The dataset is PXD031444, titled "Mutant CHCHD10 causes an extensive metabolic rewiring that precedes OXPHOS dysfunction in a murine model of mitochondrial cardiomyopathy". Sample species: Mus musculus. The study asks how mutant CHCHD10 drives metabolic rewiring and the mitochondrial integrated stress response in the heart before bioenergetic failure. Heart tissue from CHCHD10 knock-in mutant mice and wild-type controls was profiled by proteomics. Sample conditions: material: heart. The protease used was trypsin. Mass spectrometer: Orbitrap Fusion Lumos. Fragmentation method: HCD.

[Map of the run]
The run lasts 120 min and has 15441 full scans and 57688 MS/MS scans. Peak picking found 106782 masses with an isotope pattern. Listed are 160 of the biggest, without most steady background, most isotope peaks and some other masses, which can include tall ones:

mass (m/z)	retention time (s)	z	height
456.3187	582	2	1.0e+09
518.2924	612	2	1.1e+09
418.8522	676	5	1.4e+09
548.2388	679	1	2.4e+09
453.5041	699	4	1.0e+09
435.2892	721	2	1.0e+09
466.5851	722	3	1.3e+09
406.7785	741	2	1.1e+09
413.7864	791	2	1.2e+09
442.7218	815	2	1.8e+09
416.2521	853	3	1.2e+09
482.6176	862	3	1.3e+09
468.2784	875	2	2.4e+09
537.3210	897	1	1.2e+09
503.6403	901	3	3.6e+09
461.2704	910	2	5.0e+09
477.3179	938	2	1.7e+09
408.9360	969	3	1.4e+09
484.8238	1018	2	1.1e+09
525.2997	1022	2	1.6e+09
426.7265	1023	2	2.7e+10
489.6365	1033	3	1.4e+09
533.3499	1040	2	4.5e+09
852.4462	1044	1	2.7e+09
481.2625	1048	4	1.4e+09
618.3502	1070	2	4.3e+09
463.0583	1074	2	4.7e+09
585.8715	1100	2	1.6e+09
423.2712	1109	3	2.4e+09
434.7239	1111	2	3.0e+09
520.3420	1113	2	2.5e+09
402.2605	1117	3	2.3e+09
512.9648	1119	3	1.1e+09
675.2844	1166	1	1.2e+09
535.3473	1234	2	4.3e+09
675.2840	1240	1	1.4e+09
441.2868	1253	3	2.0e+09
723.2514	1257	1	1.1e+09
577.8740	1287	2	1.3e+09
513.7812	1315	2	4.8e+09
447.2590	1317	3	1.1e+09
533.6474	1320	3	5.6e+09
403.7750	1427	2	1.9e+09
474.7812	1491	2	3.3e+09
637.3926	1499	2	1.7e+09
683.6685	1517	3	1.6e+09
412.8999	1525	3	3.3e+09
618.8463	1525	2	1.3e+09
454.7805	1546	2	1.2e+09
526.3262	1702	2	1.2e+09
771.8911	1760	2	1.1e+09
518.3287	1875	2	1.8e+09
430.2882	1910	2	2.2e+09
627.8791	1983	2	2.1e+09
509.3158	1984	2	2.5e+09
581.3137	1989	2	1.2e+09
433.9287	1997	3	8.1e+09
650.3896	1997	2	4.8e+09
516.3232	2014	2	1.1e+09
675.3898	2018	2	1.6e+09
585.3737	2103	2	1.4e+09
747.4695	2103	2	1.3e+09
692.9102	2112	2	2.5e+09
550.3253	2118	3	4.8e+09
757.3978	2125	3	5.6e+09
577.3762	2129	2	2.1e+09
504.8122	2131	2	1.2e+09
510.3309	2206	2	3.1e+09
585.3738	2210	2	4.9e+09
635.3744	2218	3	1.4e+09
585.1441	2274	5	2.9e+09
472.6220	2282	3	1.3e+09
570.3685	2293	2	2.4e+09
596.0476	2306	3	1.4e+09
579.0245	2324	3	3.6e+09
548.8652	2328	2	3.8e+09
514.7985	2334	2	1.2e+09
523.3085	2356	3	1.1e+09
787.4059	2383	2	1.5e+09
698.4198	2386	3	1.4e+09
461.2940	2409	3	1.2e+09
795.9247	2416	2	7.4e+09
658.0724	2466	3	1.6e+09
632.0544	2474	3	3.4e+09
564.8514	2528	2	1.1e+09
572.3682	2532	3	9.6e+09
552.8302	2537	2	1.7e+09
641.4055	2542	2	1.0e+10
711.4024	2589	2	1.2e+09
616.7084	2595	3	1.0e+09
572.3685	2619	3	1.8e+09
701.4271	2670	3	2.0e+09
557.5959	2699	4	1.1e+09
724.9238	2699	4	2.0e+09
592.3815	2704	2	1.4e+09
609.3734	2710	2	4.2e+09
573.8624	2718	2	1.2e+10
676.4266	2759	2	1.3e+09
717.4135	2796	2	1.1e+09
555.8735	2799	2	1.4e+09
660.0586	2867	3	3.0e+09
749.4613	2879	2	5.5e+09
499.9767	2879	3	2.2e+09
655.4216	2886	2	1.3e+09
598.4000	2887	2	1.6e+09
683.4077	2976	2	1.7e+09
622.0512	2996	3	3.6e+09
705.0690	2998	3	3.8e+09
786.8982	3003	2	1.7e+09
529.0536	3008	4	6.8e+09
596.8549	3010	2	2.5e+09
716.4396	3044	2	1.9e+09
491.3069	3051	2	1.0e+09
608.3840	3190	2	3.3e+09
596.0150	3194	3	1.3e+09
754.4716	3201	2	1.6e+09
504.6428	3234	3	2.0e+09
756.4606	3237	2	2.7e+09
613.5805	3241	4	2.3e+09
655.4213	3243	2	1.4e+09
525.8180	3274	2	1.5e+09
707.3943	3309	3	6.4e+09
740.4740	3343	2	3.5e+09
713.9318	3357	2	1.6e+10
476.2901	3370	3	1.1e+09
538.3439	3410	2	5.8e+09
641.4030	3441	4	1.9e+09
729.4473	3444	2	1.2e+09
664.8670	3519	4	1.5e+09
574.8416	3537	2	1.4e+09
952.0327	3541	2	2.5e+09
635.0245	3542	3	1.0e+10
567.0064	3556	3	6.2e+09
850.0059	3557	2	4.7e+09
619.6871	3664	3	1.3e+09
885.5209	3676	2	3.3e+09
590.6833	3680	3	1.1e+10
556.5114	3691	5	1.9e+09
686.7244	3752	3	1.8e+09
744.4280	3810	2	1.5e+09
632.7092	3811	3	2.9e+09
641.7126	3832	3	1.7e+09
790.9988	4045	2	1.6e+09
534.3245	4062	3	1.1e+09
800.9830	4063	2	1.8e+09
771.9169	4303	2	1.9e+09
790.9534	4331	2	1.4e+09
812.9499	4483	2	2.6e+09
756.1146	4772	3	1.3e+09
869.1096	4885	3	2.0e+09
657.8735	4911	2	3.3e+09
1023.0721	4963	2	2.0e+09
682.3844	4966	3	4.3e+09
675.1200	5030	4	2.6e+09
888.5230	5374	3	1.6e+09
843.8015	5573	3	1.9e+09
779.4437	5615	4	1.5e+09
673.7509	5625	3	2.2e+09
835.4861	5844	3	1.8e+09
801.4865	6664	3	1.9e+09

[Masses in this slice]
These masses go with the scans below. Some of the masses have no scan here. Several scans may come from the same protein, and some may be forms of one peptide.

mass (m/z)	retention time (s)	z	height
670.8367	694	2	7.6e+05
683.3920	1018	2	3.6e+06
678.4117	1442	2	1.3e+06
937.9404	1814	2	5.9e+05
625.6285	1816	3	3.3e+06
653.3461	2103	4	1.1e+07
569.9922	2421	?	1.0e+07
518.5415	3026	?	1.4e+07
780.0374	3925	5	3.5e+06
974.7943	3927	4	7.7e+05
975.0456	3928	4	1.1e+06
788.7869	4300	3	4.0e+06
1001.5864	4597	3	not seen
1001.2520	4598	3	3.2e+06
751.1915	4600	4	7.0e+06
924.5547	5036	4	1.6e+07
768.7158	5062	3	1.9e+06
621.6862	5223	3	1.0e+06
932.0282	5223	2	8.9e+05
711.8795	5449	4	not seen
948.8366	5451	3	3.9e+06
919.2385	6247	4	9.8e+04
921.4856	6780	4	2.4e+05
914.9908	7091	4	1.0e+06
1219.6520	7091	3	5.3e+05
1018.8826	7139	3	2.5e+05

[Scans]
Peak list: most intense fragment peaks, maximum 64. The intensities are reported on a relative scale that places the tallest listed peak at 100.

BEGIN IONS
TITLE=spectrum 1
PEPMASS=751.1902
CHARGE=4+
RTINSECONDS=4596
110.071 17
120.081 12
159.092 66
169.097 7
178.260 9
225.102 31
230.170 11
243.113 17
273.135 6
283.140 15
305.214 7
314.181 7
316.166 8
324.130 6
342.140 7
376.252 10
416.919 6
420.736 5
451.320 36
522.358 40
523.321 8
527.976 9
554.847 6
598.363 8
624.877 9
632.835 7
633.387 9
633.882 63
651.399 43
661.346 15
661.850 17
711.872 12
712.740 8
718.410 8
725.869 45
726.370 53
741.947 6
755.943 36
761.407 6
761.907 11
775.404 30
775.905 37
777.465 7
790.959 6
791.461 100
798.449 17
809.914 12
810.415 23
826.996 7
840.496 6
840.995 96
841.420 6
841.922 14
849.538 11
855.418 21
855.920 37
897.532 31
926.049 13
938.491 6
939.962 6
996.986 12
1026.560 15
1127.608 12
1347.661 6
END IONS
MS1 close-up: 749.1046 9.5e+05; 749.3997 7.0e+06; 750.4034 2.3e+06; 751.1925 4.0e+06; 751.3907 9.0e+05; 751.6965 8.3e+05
Peak identities: 120.081 = imm. F, 169.097 = internal AP, 305.214 = tag ion, 316.166 = internal APF, 451.320 = y1, 522.358 = y2, 554.847 = b4^2, 598.363 = b5^2, 624.877 = b6-H2O^2, 633.387 = y3-H2O, 633.882 = b6^2, 651.399 = y3, 755.943 = b8^2, 791.461 = b9^2, 840.995 = b10^2, 849.538 = y5, 897.532 = b11^2, 926.049 = b12^2
What it could be:
#1 (tmtpro)-ELK(tmtpro)ESAPFAVIGSNTVVEAK(tmtpro) (high, 99%)

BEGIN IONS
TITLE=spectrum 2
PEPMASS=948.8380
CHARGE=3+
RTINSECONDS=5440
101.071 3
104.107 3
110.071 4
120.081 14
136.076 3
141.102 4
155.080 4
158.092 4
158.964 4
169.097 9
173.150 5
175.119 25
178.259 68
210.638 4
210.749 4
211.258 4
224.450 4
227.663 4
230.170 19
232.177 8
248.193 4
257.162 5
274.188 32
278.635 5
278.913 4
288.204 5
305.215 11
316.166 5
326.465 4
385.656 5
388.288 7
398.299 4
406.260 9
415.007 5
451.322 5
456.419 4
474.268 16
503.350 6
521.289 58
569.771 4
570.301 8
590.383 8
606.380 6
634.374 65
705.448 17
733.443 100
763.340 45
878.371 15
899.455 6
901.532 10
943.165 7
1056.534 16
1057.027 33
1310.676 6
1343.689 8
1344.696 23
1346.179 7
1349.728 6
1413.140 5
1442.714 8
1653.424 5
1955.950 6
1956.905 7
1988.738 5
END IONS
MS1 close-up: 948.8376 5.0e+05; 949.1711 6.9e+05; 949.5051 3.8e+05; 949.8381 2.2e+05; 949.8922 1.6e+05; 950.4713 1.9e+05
Peak identities: 101.071 = imm. Q, 120.081 = imm. F, 141.102 = internal PA-CO, 158.092 = y1-NH3, 169.097 = internal PA, 175.119 = y1, 257.162 = y2-NH3, 274.188 = y2, 305.215 = tag ion, 316.166 = internal PAF, 406.260 = b1, 474.268 = y4, 521.289 = b2, 606.380 = a3, 634.374 = b3, 705.448 = a4, 733.443 = b4, 763.340 = y6, 878.371 = y7, 901.532 = b6, 943.165 = prec-NH3^3, 1056.534 = y15^2, 1057.027 = y15^2+i, 1310.676 = y8
What it could be:
#1 (tmtpro)-TDLVPAFQNLMK(tmtpro)DC(cam)EAEVR (high, 99%)

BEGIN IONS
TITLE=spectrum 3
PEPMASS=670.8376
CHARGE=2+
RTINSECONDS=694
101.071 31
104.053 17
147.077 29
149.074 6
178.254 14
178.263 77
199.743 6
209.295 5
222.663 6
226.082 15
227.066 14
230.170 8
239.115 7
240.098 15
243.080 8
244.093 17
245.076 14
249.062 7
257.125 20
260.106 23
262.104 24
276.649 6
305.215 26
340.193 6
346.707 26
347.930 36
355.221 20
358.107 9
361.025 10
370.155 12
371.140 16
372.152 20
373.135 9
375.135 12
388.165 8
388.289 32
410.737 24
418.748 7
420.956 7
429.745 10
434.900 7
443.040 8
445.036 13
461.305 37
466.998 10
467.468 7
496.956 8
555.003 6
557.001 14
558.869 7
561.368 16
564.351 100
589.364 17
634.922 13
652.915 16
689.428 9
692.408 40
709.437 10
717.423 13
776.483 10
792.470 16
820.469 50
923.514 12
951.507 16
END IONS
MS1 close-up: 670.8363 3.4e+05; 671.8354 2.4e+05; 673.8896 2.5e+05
Peak identities: 101.071 = imm. Q, 104.053 = imm. M, 147.077 = y1, 244.093 = y2-H2O, 245.076 = y2-NH3, 262.104 = y2, 305.215 = tag ion, 372.152 = y3-H2O, 373.135 = y3-NH3, 375.135 = internal MQD, 388.165 = internal QQM, 410.737 = b4^2, 564.351 = b2, 689.428 = internal K(tmtpro)QQ, 692.408 = b3, 792.470 = a4, 820.469 = b4, 923.514 = a5, 951.507 = b5
What it could be:
#1 MK(tmtpro)QQMQDQ (high, 99%)

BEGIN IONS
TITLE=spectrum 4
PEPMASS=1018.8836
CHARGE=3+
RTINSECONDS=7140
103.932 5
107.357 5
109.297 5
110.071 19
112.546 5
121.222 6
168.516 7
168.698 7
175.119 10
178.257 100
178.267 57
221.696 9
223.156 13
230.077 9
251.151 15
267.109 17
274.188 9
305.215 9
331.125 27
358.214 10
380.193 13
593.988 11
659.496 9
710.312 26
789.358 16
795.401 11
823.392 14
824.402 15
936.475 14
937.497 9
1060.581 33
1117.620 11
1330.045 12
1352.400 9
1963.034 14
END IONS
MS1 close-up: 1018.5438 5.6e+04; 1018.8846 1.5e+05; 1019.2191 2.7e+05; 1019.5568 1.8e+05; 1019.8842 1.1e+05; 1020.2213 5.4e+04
Peak identities: 110.071 = imm. H, 175.119 = y1, 230.077 = b2, 274.188 = y2, 305.215 = tag ion, 331.125 = b3, 358.214 = internal PLF, 380.193 = internal IEH, 710.312 = b6, 789.358 = y6, 795.401 = a7, 823.392 = b7, 824.402 = b7+i, 936.475 = b8
What it could be:
#1 DNTIEHLLPLFLAQLK(tmtpro)DEC(cam)PEVR (fairly high, 90%)

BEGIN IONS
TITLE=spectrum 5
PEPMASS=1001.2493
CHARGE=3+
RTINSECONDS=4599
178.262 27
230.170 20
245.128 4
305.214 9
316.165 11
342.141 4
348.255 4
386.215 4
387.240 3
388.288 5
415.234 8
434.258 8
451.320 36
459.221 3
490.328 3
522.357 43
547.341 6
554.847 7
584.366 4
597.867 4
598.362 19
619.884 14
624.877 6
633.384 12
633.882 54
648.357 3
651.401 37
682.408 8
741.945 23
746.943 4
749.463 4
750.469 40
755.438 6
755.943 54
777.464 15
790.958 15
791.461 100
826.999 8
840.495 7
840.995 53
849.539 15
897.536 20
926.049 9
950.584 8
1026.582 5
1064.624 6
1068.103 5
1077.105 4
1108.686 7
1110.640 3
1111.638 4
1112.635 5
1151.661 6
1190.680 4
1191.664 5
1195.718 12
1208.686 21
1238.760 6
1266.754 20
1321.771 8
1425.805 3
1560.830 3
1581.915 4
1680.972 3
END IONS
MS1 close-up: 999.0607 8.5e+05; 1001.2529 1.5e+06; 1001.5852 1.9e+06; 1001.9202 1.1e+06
The same neutral mass as scan 1, in a different charge state and at about the same time. The peaks in common include scan 1's b9^2, b10^2, b11^2, b12^2, y1, y2, y3 and y5.
Peak identities: 245.128 = internal PF, 305.214 = tag ion, 316.165 = internal APF, 415.234 = internal PFAV, 434.258 = b1, 451.320 = y1, 490.328 = b3^2, 522.357 = y2, 547.341 = b2, 554.847 = b4^2, 598.362 = b5^2, 624.877 = b6-H2O^2, 633.384 = y3-H2O, 633.882 = b6^2, 651.401 = y3, 682.408 = b7^2, 746.943 = b8-H2O^2, 750.469 = y4, 755.943 = b8^2, 791.461 = b9^2, 840.995 = b10^2, 849.539 = y5, 897.536 = b11^2, 926.049 = b12^2, 950.584 = y6, 1026.582 = b14^2, 1064.624 = y7, 1068.103 = b15-H2O^2, 1077.105 = b15^2, 1108.686 = b4, 1151.661 = y8, 1190.680 = y9-H2O, 1191.664 = y9-NH3, 1195.718 = b5, 1208.686 = y9, 1238.760 = a6, 1266.754 = b6, 1321.771 = y10, 1581.915 = b9, 1680.972 = b10
What it could be:
#1 (tmtpro)-ELK(tmtpro)ESAPFAVIGSNTVVEAK(tmtpro) (high, 99%)

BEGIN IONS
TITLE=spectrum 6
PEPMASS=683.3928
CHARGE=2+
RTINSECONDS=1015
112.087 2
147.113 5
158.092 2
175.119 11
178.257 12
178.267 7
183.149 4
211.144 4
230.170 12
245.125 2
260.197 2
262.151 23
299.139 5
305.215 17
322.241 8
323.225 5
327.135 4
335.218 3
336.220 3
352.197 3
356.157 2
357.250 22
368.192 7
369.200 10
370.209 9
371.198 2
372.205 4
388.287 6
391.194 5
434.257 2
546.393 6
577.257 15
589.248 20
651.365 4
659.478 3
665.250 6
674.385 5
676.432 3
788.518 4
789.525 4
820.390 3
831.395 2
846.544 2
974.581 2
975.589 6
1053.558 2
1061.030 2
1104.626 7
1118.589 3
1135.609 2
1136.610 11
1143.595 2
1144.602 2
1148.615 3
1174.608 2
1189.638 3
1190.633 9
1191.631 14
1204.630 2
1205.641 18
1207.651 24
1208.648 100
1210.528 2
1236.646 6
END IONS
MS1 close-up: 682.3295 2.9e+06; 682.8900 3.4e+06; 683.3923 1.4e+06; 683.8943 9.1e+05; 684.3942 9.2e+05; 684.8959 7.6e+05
Peak identities: 112.087 = imm. R-NH3, 158.092 = y1-NH3, 175.119 = y1, 245.125 = y2-NH3, 262.151 = y2, 305.215 = tag ion, 391.194 = y3, 577.257 = y5, 674.385 = prec-H2O^2, 789.525 = b4, 975.589 = b6, 1104.626 = b7
What it could be:
#1 SLRK(tmtpro)DAESR (fairly high, 95%)

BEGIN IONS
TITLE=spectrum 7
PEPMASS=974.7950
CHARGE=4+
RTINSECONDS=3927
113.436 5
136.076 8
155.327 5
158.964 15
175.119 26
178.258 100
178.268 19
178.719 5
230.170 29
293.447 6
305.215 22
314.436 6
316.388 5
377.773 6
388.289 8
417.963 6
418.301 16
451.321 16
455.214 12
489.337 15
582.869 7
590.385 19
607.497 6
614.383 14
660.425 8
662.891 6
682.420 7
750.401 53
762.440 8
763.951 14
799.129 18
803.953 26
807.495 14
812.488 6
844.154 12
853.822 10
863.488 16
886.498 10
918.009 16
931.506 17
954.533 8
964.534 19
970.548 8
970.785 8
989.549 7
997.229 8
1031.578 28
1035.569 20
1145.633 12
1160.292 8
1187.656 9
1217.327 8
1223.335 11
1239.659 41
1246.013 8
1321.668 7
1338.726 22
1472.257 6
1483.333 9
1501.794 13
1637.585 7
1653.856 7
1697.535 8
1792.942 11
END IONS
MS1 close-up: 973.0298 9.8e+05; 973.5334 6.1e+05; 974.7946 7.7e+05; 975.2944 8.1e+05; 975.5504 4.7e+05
Peak identities: 136.076 = imm. Y, 175.119 = y1, 305.215 = tag ion, 418.301 = b1, 489.337 = b2, 590.385 = b3, 750.401 = y6, 799.129 = b13^3, 803.953 = b9^2, 863.488 = y7, 886.498 = b15^3, 918.009 = b11^2, 931.506 = b6, 954.533 = b17^3, 964.534 = y8, 970.548 = prec-NH3^4, 1031.578 = y15^2, 1035.569 = y9, 1145.633 = y17^2, 1160.292 = y25^3, 1239.659 = y11, 1338.726 = y12, 1483.333 = y20^2, 1501.794 = y13
What it could be:
#1 (tmtpro)-LATPEDK(tmtpro)QDIDK(tmtpro)QYVGFATLPNQVHR (high, 99%)

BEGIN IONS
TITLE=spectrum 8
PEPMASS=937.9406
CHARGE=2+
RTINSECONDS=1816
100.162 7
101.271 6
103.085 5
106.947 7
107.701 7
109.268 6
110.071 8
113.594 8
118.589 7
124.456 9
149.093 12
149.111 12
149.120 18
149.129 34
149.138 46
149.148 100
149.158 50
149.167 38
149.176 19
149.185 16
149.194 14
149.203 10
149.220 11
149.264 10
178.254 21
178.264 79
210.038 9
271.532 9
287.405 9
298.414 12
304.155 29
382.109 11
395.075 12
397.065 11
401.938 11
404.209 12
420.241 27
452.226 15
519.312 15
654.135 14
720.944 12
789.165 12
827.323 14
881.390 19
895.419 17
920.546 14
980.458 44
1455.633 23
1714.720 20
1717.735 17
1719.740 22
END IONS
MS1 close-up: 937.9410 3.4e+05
Peak identities: 110.071 = imm. H, 420.241 = b1, 452.226 = y3, 519.312 = b2, 881.390 = y6, 895.419 = b5, 980.458 = y7, 1455.633 = y11
What it could be:
#1 (tmtpro)-DVTC(cam)DVHYENYR (fairly high, 90%)

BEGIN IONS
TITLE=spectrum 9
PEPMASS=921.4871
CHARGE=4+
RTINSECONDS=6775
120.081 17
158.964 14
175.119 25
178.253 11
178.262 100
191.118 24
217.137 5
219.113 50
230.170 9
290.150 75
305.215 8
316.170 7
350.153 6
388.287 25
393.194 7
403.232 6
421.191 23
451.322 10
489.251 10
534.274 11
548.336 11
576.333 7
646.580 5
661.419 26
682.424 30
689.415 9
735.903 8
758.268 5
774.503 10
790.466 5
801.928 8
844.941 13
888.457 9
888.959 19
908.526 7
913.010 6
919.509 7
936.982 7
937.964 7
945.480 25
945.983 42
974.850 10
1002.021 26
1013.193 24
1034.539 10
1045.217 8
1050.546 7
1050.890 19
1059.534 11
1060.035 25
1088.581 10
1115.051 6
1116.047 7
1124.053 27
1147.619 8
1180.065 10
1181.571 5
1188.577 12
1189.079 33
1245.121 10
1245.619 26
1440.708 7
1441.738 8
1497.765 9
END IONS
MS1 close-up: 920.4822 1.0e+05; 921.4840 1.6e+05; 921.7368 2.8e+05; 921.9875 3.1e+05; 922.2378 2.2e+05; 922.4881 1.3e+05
Peak identities: 120.081 = imm. F, 175.119 = y1, 191.118 = a2, 219.113 = b2, 290.150 = b3, 305.215 = tag ion, 316.170 = internal AMI, 350.153 = internal FAM, 393.194 = a4, 421.191 = b4, 534.274 = b5, 548.336 = internal DK(tmtpro), 576.333 = y11-NH3^2, 661.419 = internal IDK(tmtpro), 682.424 = y6, 735.903 = y14^2, 774.503 = internal IIDK(tmtpro), 790.466 = internal DK(tmtpro)LE, 844.941 = y16^2, 888.457 = y17^2, 888.959 = y17^2+i, 908.526 = y8-NH3, 945.480 = y18^2, 945.983 = y18^2+i, 1002.021 = y19^2, 1050.546 = y26^3, 1059.534 = y20^2, 1060.035 = y20^2+i, 1115.051 = y21-H2O^2, 1124.053 = y21^2, 1180.065 = y22-NH3^2, 1188.577 = y22^2, 1189.079 = y22^2+i, 1245.121 = y23^2, 1245.619 = y23^2+i
What it could be:
#1 AFAMIIDK(tmtpro)LEEDINSSMTNSTAASRPPVTLR (high, 99%)

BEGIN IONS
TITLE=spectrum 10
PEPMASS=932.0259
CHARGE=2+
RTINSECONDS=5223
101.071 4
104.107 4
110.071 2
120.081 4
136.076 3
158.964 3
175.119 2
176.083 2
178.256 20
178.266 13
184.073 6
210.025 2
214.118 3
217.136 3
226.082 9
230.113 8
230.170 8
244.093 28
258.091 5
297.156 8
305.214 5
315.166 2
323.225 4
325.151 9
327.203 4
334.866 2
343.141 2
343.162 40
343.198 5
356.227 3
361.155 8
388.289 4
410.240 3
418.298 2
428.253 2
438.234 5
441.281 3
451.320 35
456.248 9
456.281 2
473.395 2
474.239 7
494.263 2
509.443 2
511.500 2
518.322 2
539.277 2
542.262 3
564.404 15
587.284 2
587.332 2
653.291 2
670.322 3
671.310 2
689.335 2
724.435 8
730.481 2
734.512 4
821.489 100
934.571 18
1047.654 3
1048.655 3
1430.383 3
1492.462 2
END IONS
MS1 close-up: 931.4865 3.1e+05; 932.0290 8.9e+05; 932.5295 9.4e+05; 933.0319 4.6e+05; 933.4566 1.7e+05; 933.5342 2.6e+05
Peak identities: 101.071 = imm. Q, 214.118 = internal NV, 226.082 = b2-H2O, 230.113 = internal TQ, 244.093 = b2, 258.091 = internal PC(cam), 305.214 = tag ion, 315.166 = a3, 325.151 = b3-H2O, 327.203 = internal NVI, 343.141 = internal MTQ-H2O, 343.162 = b3, 343.198 = internal TQI, 361.155 = internal MTQ, 428.253 = a4, 438.234 = b4-H2O, 451.320 = y1, 456.248 = b4, 456.281 = internal TQIL, 474.239 = internal IMTQ, 564.404 = y2, 587.284 = b5, 670.322 = b6-H2O, 671.310 = b6-NH3, 724.435 = y3, 821.489 = y4, 934.571 = y5, 1047.654 = y6, 1048.655 = y6+i
What it could be:
#1 ENVIMTQILPC(cam)IK(tmtpro) (high, 99%)

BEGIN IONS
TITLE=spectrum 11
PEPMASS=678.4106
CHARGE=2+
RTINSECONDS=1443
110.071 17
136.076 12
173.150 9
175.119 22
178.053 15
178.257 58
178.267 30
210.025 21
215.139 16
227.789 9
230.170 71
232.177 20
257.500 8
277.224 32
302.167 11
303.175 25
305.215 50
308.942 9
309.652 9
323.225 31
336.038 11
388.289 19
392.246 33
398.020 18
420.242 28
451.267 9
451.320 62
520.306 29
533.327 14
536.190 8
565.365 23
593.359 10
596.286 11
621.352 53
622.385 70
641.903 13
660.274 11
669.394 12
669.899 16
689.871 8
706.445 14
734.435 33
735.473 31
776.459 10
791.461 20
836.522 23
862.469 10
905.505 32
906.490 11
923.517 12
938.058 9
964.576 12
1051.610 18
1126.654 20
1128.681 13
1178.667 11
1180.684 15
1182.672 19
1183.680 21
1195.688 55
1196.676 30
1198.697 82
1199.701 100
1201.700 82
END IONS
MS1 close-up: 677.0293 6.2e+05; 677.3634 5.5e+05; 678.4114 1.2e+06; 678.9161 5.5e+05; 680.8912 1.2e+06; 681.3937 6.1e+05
Peak identities: 305.215 = tag ion, 392.246 = b1, 451.320 = y1, 520.306 = b2, 565.365 = y2, 593.359 = a3, 621.352 = b3, 622.385 = y3, 669.899 = prec-NH3^2, 706.445 = a4, 734.435 = b4, 735.473 = y4, 791.461 = b5, 836.522 = y5, 905.505 = b6, 964.576 = y6
What it could be:
#1 (tmtpro)-SQTLGNK(tmtpro) (high, 99%)

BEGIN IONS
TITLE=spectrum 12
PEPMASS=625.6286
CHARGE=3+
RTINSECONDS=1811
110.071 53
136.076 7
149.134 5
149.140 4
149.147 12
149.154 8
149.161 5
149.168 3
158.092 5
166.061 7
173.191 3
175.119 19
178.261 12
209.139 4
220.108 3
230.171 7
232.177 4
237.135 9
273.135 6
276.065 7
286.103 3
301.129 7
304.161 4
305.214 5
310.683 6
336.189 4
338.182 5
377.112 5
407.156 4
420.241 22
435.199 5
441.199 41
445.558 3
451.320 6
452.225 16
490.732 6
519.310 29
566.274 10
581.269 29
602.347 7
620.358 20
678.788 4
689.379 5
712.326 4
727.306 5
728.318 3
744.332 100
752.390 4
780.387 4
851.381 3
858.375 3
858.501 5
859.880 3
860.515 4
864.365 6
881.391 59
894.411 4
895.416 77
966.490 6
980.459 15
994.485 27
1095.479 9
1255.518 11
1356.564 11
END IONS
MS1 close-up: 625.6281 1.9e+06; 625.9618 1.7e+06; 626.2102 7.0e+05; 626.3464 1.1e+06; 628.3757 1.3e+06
The same neutral mass as scan 8, at another charge and at about the same time. Shared peaks include that scan's b1, b2, b5, y3, y6 and y7.
Peak identities: 110.071 = imm. H, 136.076 = imm. Y, 158.092 = y1-NH3, 175.119 = y1, 209.139 = internal VH-CO, 237.135 = internal VH, 273.135 = internal HY-CO, 276.065 = internal C(cam)D, 301.129 = internal HY, 305.214 = tag ion, 338.182 = y2, 377.112 = internal TC(cam)D, 407.156 = internal YEN, 420.241 = b1, 435.199 = y3-NH3, 441.199 = y6^2, 452.225 = y3, 490.732 = y7^2, 519.310 = b2, 566.274 = b7^2, 581.269 = y4, 602.347 = b3-H2O, 620.358 = b3, 678.788 = y10^2, 712.326 = b9^2, 727.306 = y5-NH3, 728.318 = y11^2, 744.332 = y5, 752.390 = a4, 780.387 = b4, 864.365 = y6-NH3, 881.391 = y6, 895.416 = b5, 966.490 = a6, 980.459 = y7, 994.485 = b6, 1095.479 = y8, 1255.518 = y9, 1356.564 = y10
What it could be:
#1 (tmtpro)-DVTC(cam)DVHYENYR (high, 99%)

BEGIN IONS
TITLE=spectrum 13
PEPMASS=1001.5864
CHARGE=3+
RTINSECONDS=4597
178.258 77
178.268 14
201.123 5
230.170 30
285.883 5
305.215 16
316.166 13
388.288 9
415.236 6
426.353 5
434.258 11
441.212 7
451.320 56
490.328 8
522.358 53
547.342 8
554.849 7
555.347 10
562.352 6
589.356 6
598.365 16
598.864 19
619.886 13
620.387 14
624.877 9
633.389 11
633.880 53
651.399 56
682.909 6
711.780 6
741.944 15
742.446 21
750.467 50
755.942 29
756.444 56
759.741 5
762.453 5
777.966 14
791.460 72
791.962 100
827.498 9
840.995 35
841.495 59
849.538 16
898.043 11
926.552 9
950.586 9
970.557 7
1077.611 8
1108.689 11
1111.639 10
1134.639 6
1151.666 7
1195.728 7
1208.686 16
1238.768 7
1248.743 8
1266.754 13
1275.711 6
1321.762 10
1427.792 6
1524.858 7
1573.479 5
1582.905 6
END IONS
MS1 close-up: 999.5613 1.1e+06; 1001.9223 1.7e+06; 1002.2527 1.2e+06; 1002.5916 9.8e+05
Peak identities: 201.123 = internal TV, 305.215 = tag ion, 316.166 = internal APF, 415.236 = internal PFAV, 434.258 = b1, 451.320 = y1, 490.328 = b3^2, 522.358 = y2, 547.342 = b2, 554.849 = b4^2, 555.347 = b4^2+i, 562.352 = internal K(tmtpro)E, 589.356 = b5-H2O^2, 598.365 = b5^2, 598.864 = b5^2+i, 624.877 = b6-H2O^2, 633.389 = y3-H2O, 633.880 = b6^2, 651.399 = y3, 750.467 = y4, 755.942 = b8^2, 756.444 = b8^2+i, 791.460 = b9^2, 791.962 = b9^2+i, 840.995 = b10^2, 841.495 = b10^2+i, 849.538 = y5, 950.586 = y6, 1108.689 = b4, 1134.639 = y8-NH3, 1151.666 = y8, 1195.728 = b5, 1208.686 = y9, 1238.768 = a6, 1248.743 = b6-H2O, 1266.754 = b6, 1321.762 = y10
What it could be:
#1 (tmtpro)-ELK(tmtpro)ESAPFAVIGSNTVVEAK(tmtpro) isolated at M+1 (high, 99%)

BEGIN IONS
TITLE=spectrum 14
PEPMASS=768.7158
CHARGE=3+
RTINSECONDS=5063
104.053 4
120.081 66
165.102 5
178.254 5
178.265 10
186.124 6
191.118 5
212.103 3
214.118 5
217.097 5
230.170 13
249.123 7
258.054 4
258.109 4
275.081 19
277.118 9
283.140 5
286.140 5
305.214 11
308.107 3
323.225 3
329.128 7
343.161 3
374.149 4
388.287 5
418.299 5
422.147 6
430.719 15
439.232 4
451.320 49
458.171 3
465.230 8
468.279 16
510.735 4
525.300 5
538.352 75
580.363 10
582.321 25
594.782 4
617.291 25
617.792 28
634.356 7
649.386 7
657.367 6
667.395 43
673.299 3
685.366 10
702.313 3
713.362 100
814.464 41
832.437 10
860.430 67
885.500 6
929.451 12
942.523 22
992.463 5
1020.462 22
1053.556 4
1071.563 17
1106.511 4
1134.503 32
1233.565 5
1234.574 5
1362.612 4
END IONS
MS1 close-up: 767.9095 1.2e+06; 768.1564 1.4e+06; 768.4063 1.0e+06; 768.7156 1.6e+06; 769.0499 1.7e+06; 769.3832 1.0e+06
Peak identities: 104.053 = imm. M, 120.081 = imm. F, 186.124 = internal NV-CO, 214.118 = internal NV, 249.123 = internal FE-CO, 258.109 = internal EGA, 275.081 = internal C(cam)N, 277.118 = internal FE, 286.140 = internal VEG, 305.214 = tag ion, 308.107 = internal FC(cam), 343.161 = internal NVE, 374.149 = internal C(cam)NV, 422.147 = internal FC(cam)N, 451.320 = y1, 468.279 = b1, 525.300 = b2, 538.352 = y2, 582.321 = b3, 649.386 = y3-H2O, 667.395 = y3, 685.366 = a4, 713.362 = b4, 814.464 = y4, 832.437 = a5, 860.430 = b5, 885.500 = y5, 942.523 = y6, 992.463 = a6, 1020.462 = b6, 1053.556 = y7-H2O, 1071.563 = y7, 1106.511 = a7, 1134.503 = b7, 1233.565 = b8, 1234.574 = b8+i, 1362.612 = b9
What it could be:
#1 (tmtpro)-YGGMFC(cam)NVEGAFESK(tmtpro) (high, 99%)

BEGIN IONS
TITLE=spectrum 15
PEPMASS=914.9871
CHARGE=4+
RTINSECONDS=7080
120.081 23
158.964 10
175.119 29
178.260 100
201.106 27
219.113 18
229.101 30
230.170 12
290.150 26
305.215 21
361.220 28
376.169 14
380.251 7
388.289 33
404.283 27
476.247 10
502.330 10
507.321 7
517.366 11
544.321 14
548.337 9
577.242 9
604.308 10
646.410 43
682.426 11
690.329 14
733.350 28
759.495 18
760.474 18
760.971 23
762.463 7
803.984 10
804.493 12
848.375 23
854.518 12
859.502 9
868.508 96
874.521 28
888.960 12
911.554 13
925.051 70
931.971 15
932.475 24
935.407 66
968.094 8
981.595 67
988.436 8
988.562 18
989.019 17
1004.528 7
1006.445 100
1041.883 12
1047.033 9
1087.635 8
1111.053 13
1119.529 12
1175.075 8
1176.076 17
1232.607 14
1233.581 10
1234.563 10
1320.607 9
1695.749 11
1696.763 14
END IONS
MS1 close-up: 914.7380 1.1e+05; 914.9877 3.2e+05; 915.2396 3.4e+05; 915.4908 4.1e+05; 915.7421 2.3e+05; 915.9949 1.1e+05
Peak identities: 120.081 = imm. F, 175.119 = y1, 201.106 = internal PM-CO, 229.101 = internal PM, 305.215 = tag ion, 361.220 = y3, 376.169 = internal PMF, 404.283 = b1, 476.247 = y4, 517.366 = b2, 577.242 = internal PMFSN, 604.308 = y5, 646.410 = b3, 690.329 = internal PMFSNL, 733.350 = y6, 759.495 = b4, 760.474 = b8^2, 760.971 = b8^2+i, 803.984 = b9^2, 804.493 = b9^2+i, 848.375 = y7, 859.502 = b10-H2O^2, 868.508 = b10^2, 874.521 = b5, 925.051 = b11^2, 935.407 = y8, 981.595 = b12^2, 988.436 = y9-H2O, 988.562 = b6, 1004.528 = y24^3, 1006.445 = y9, 1087.635 = b7, 1119.529 = y10, 1233.581 = y11, 1320.607 = y12, 1695.749 = y15, 1696.763 = y15+i
What it could be:
#1 (tmtpro)-VLELDNVK(tmtpro)SEIIPMFSNLASDEQDSVR (high, 99%)

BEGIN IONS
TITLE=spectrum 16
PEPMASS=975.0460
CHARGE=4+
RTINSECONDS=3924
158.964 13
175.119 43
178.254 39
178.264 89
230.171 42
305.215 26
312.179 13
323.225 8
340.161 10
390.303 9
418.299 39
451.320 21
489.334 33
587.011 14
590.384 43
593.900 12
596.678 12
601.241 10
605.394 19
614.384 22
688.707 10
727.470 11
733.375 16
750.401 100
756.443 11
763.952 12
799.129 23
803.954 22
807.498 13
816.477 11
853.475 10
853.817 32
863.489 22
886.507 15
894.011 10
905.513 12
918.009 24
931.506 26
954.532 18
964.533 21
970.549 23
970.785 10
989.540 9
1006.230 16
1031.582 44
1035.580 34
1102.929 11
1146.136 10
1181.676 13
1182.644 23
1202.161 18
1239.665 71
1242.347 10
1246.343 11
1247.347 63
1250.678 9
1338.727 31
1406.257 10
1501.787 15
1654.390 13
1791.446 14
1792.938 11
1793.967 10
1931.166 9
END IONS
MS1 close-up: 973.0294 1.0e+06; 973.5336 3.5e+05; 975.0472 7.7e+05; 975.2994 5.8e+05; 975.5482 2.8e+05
Peak identities: 175.119 = y1, 305.215 = tag ion, 312.179 = y2, 340.161 = internal PNQ, 390.303 = a1, 418.299 = b1, 489.334 = b2, 590.384 = b3, 733.375 = y6-NH3, 750.401 = y6, 756.443 = b12^3, 799.129 = b13^3, 803.954 = b9^2, 816.477 = b5, 853.475 = b14^3, 853.817 = b14^3+i, 863.489 = y7, 886.507 = b15^3, 905.513 = b16^3, 918.009 = b11^2, 931.506 = b6, 954.532 = b17^3, 964.533 = y8, 1031.582 = y15^2, 1035.580 = y9, 1102.929 = y23^3, 1182.644 = y10, 1239.665 = y11, 1338.727 = y12, 1501.787 = y13
What it could be:
#1 (tmtpro)-LATPEDK(tmtpro)QDIDK(tmtpro)QYVGFATLPNQVHR isolated at M+1 (high, 99%)

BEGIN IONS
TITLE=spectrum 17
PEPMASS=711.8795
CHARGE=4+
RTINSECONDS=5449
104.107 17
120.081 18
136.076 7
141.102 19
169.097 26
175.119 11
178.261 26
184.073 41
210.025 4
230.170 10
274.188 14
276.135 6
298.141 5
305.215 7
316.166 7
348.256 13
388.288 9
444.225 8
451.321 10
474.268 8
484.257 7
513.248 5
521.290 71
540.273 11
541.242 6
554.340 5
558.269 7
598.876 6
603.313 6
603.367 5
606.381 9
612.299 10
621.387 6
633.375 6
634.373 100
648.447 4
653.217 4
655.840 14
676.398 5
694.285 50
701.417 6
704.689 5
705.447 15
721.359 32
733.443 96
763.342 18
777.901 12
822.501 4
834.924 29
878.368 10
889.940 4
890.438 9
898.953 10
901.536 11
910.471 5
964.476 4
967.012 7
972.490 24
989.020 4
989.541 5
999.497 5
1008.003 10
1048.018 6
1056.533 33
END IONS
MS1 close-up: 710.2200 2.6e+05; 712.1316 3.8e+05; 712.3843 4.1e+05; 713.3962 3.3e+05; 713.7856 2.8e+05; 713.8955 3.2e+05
The same neutral mass as scan 2, in a different charge state and at about the same time. Recurring here: that scan's b4, b6, y1, y2, y4, y6, y7 and y15^2.
Peak identities: 120.081 = imm. F, 141.102 = internal PA-CO, 169.097 = internal PA, 175.119 = y1, 274.188 = y2, 276.135 = internal FQ, 305.215 = tag ion, 316.166 = internal PAF, 444.225 = internal PAFQ, 474.268 = y4, 521.290 = b2, 558.269 = internal PAFQN, 603.313 = y5, 606.381 = a3, 634.373 = b3, 655.840 = y8^2, 704.689 = y15^3, 705.447 = a4, 721.359 = y9^2, 733.443 = b4, 763.342 = y6, 777.901 = y10^2, 834.924 = y11^2, 878.368 = y7, 889.940 = y12-H2O^2, 890.438 = y12-NH3^2, 898.953 = y12^2, 901.536 = b6, 972.490 = y13^2, 999.497 = y14-NH3^2, 1008.003 = y14^2, 1048.018 = y15-NH3^2, 1056.533 = y15^2
What it could be:
#1 (tmtpro)-TDLVPAFQNLMK(tmtpro)DC(cam)EAEVR (high, 99%)

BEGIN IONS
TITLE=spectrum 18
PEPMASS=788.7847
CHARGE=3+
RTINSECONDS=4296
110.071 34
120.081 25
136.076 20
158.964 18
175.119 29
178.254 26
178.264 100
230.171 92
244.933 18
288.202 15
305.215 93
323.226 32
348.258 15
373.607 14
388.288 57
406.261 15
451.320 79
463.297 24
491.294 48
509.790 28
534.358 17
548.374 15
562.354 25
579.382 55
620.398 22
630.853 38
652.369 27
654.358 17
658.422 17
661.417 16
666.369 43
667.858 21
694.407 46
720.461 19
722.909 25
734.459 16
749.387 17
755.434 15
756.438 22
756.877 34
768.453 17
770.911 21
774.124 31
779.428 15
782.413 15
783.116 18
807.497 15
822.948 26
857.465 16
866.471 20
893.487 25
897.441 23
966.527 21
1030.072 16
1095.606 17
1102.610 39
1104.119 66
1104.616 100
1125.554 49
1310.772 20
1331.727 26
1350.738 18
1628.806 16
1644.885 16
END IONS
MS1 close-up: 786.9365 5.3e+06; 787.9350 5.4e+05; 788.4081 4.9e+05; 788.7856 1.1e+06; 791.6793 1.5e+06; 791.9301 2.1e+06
Peak identities: 136.076 = imm. Y, 305.215 = tag ion, 451.320 = y1, 463.297 = a1, 491.294 = b1, 562.354 = y2-NH3, 579.382 = y2, 620.398 = y5^2, 654.358 = b2, 661.417 = internal LDK(tmtpro), 694.407 = y3, 734.459 = y7^2, 770.911 = b7-NH3^2, 779.428 = b7^2, 782.413 = b3, 783.116 = prec-NH3^3, 807.497 = y4, 893.487 = b9^2, 897.441 = b4, 1125.554 = b6
What it could be:
#1 (tmtpro)-WYQDLDK(tmtpro)IDQK(tmtpro) (high, 99%)

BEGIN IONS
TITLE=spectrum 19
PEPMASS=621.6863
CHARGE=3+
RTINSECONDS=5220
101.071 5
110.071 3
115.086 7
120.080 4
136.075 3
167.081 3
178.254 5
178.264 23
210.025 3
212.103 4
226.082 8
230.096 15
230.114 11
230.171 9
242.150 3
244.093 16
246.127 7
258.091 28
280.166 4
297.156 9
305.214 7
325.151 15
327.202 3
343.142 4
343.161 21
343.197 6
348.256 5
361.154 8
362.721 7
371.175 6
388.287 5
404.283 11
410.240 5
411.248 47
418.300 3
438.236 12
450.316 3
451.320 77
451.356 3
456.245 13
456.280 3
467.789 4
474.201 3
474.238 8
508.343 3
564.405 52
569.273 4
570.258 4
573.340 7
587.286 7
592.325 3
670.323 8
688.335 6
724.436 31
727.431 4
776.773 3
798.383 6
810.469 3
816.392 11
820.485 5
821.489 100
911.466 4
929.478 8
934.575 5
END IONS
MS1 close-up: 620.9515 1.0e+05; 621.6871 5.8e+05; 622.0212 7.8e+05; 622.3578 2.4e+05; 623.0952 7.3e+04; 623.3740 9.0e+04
The same neutral mass as scan 10, at another charge and at about the same time. The peaks in common include that scan's b3, b4, b5, y1, y2, y3, y4 and y5.
Peak identities: 101.071 = imm. Q, 212.103 = internal TQ-H2O, 226.082 = b2-H2O, 230.096 = internal PC(cam)-CO, 230.114 = internal TQ, 242.150 = internal QI, 244.093 = b2, 258.091 = internal PC(cam), 305.214 = tag ion, 325.151 = b3-H2O, 327.202 = internal NVI, 343.142 = internal MTQ-H2O, 343.161 = b3, 343.197 = internal TQI, 361.154 = internal MTQ, 362.721 = y3^2, 371.175 = internal LPC(cam), 411.248 = y4^2, 438.236 = b4-H2O, 451.320 = y1, 456.245 = b4, 456.280 = internal TQIL, 467.789 = y5^2, 474.238 = internal IMTQ, 564.405 = y2, 569.273 = b5-H2O, 570.258 = b5-NH3, 587.286 = b5, 670.323 = b6-H2O, 688.335 = b6, 724.436 = y3, 798.383 = b7-H2O, 816.392 = b7, 821.489 = y4, 911.466 = b8-H2O, 929.478 = b8, 934.575 = y5
What it could be:
#1 ENVIMTQILPC(cam)IK(tmtpro) (high, 99%)

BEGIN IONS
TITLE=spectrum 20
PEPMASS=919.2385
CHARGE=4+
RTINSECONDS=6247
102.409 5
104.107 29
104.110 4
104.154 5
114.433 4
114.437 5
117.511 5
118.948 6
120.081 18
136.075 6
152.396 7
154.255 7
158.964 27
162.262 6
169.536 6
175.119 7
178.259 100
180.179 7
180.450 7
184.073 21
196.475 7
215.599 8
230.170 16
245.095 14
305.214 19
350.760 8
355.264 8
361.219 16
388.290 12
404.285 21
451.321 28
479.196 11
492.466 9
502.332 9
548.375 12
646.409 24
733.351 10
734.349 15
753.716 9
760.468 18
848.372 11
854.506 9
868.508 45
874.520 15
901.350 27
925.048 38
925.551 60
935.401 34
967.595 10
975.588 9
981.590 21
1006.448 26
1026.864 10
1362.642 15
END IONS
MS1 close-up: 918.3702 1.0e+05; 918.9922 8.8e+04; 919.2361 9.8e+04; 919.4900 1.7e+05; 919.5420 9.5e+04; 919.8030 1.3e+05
Peak identities: 120.081 = imm. F, 175.119 = y1, 305.214 = tag ion, 361.219 = y3, 404.285 = b1, 479.196 = internal PM(ox)FS, 646.409 = b3, 733.351 = y6, 734.349 = y13^2, 760.468 = b8^2, 848.372 = y7, 868.508 = b10^2, 874.520 = b5, 925.048 = b11^2, 925.551 = b11^2+i, 935.401 = y8, 981.590 = b12^2, 1006.448 = y9
What it could be:
#1 (tmtpro)-VLELDNVK(tmtpro)SEIIPM(ox)FSNLASDEQDSVR isolated at M+1 (fairly high, 85%)
#2 (tmtpro)-VLELDNVK(tmtpro)SEIIP(ox)MFSNLASDEQDSVR isolated at M+1 (very low, 5%)
#3 (tmtpro)-VLELDNVK(tmtpro)SEIIPM(ox)FSN(deam)LASDEQDSVR (very low, 5%)

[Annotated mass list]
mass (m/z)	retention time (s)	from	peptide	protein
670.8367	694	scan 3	MK(tmtpro)QQMQDQ	Septin5
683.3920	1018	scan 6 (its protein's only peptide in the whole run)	SLRK(tmtpro)DAESR	Atr (rests on one peptide)
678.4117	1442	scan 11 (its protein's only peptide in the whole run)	(tmtpro)-SQTLGNK(tmtpro)	Gkap1 (rests on one peptide)
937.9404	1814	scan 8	(tmtpro)-DVTC(cam)DVHYENYR	Septin5
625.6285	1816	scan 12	(tmtpro)-DVTC(cam)DVHYENYR	Septin5
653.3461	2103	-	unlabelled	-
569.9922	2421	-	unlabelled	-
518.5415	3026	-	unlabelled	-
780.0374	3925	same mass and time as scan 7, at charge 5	(tmtpro)-LATPEDK(tmtpro)QDIDK(tmtpro)QYVGFATLPNQVHR	Septin5
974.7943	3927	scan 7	(tmtpro)-LATPEDK(tmtpro)QDIDK(tmtpro)QYVGFATLPNQVHR	Septin5
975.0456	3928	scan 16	(tmtpro)-LATPEDK(tmtpro)QDIDK(tmtpro)QYVGFATLPNQVHR isolated at M+1	Septin5
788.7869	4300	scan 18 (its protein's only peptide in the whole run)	(tmtpro)-WYQDLDK(tmtpro)IDQK(tmtpro)	Pcyox1l (rests on one peptide)
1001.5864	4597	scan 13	(tmtpro)-ELK(tmtpro)ESAPFAVIGSNTVVEAK(tmtpro) isolated at M+1	Septin5
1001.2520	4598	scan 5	(tmtpro)-ELK(tmtpro)ESAPFAVIGSNTVVEAK(tmtpro)	Septin5
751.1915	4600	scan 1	(tmtpro)-ELK(tmtpro)ESAPFAVIGSNTVVEAK(tmtpro)	Septin5
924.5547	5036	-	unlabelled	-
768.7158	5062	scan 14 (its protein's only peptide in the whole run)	(tmtpro)-YGGMFC(cam)NVEGAFESK(tmtpro)	Dpysl3 (rests on one peptide)
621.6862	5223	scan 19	ENVIMTQILPC(cam)IK(tmtpro)	Ppp2r1a
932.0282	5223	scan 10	ENVIMTQILPC(cam)IK(tmtpro)	Ppp2r1a
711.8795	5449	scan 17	(tmtpro)-TDLVPAFQNLMK(tmtpro)DC(cam)EAEVR	Ppp2r1a
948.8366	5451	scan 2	(tmtpro)-TDLVPAFQNLMK(tmtpro)DC(cam)EAEVR	Ppp2r1a
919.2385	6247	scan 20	(tmtpro)-VLELDNVK(tmtpro)SEIIPM(ox)FSNLASDEQDSVR isolated at M+1 (modification uncertain)	Ppp2r1a
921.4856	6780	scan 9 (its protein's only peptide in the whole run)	AFAMIIDK(tmtpro)LEEDINSSMTNSTAASRPPVTLR	Pcbp1 (rests on one peptide)
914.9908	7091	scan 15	(tmtpro)-VLELDNVK(tmtpro)SEIIPMFSNLASDEQDSVR	Ppp2r1a
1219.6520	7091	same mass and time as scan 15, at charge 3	(tmtpro)-VLELDNVK(tmtpro)SEIIPMFSNLASDEQDSVR	Ppp2r1a
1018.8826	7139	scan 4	DNTIEHLLPLFLAQLK(tmtpro)DEC(cam)PEVR	Ppp2r1a

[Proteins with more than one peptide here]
- Scans 1, 3, 5, 7, 8, 12, 13 and 16: 4 peptides of Septin-5 (Septin5, Q9Z2Q6). These scans cover residues 11-36, 237-256, 297-308 and 362-369 of its 369 residues.
- Scans 2, 4, 10, 15, 17, 19 and 20: 4 peptides of Serine/threonine-protein phosphatase 2A 65 kDa regulatory subunit A alpha isoform (Ppp2r1a, Q76MZ3). These scans cover residues 195-221, 281-299, 319-331 and 359-381 of its 589 residues.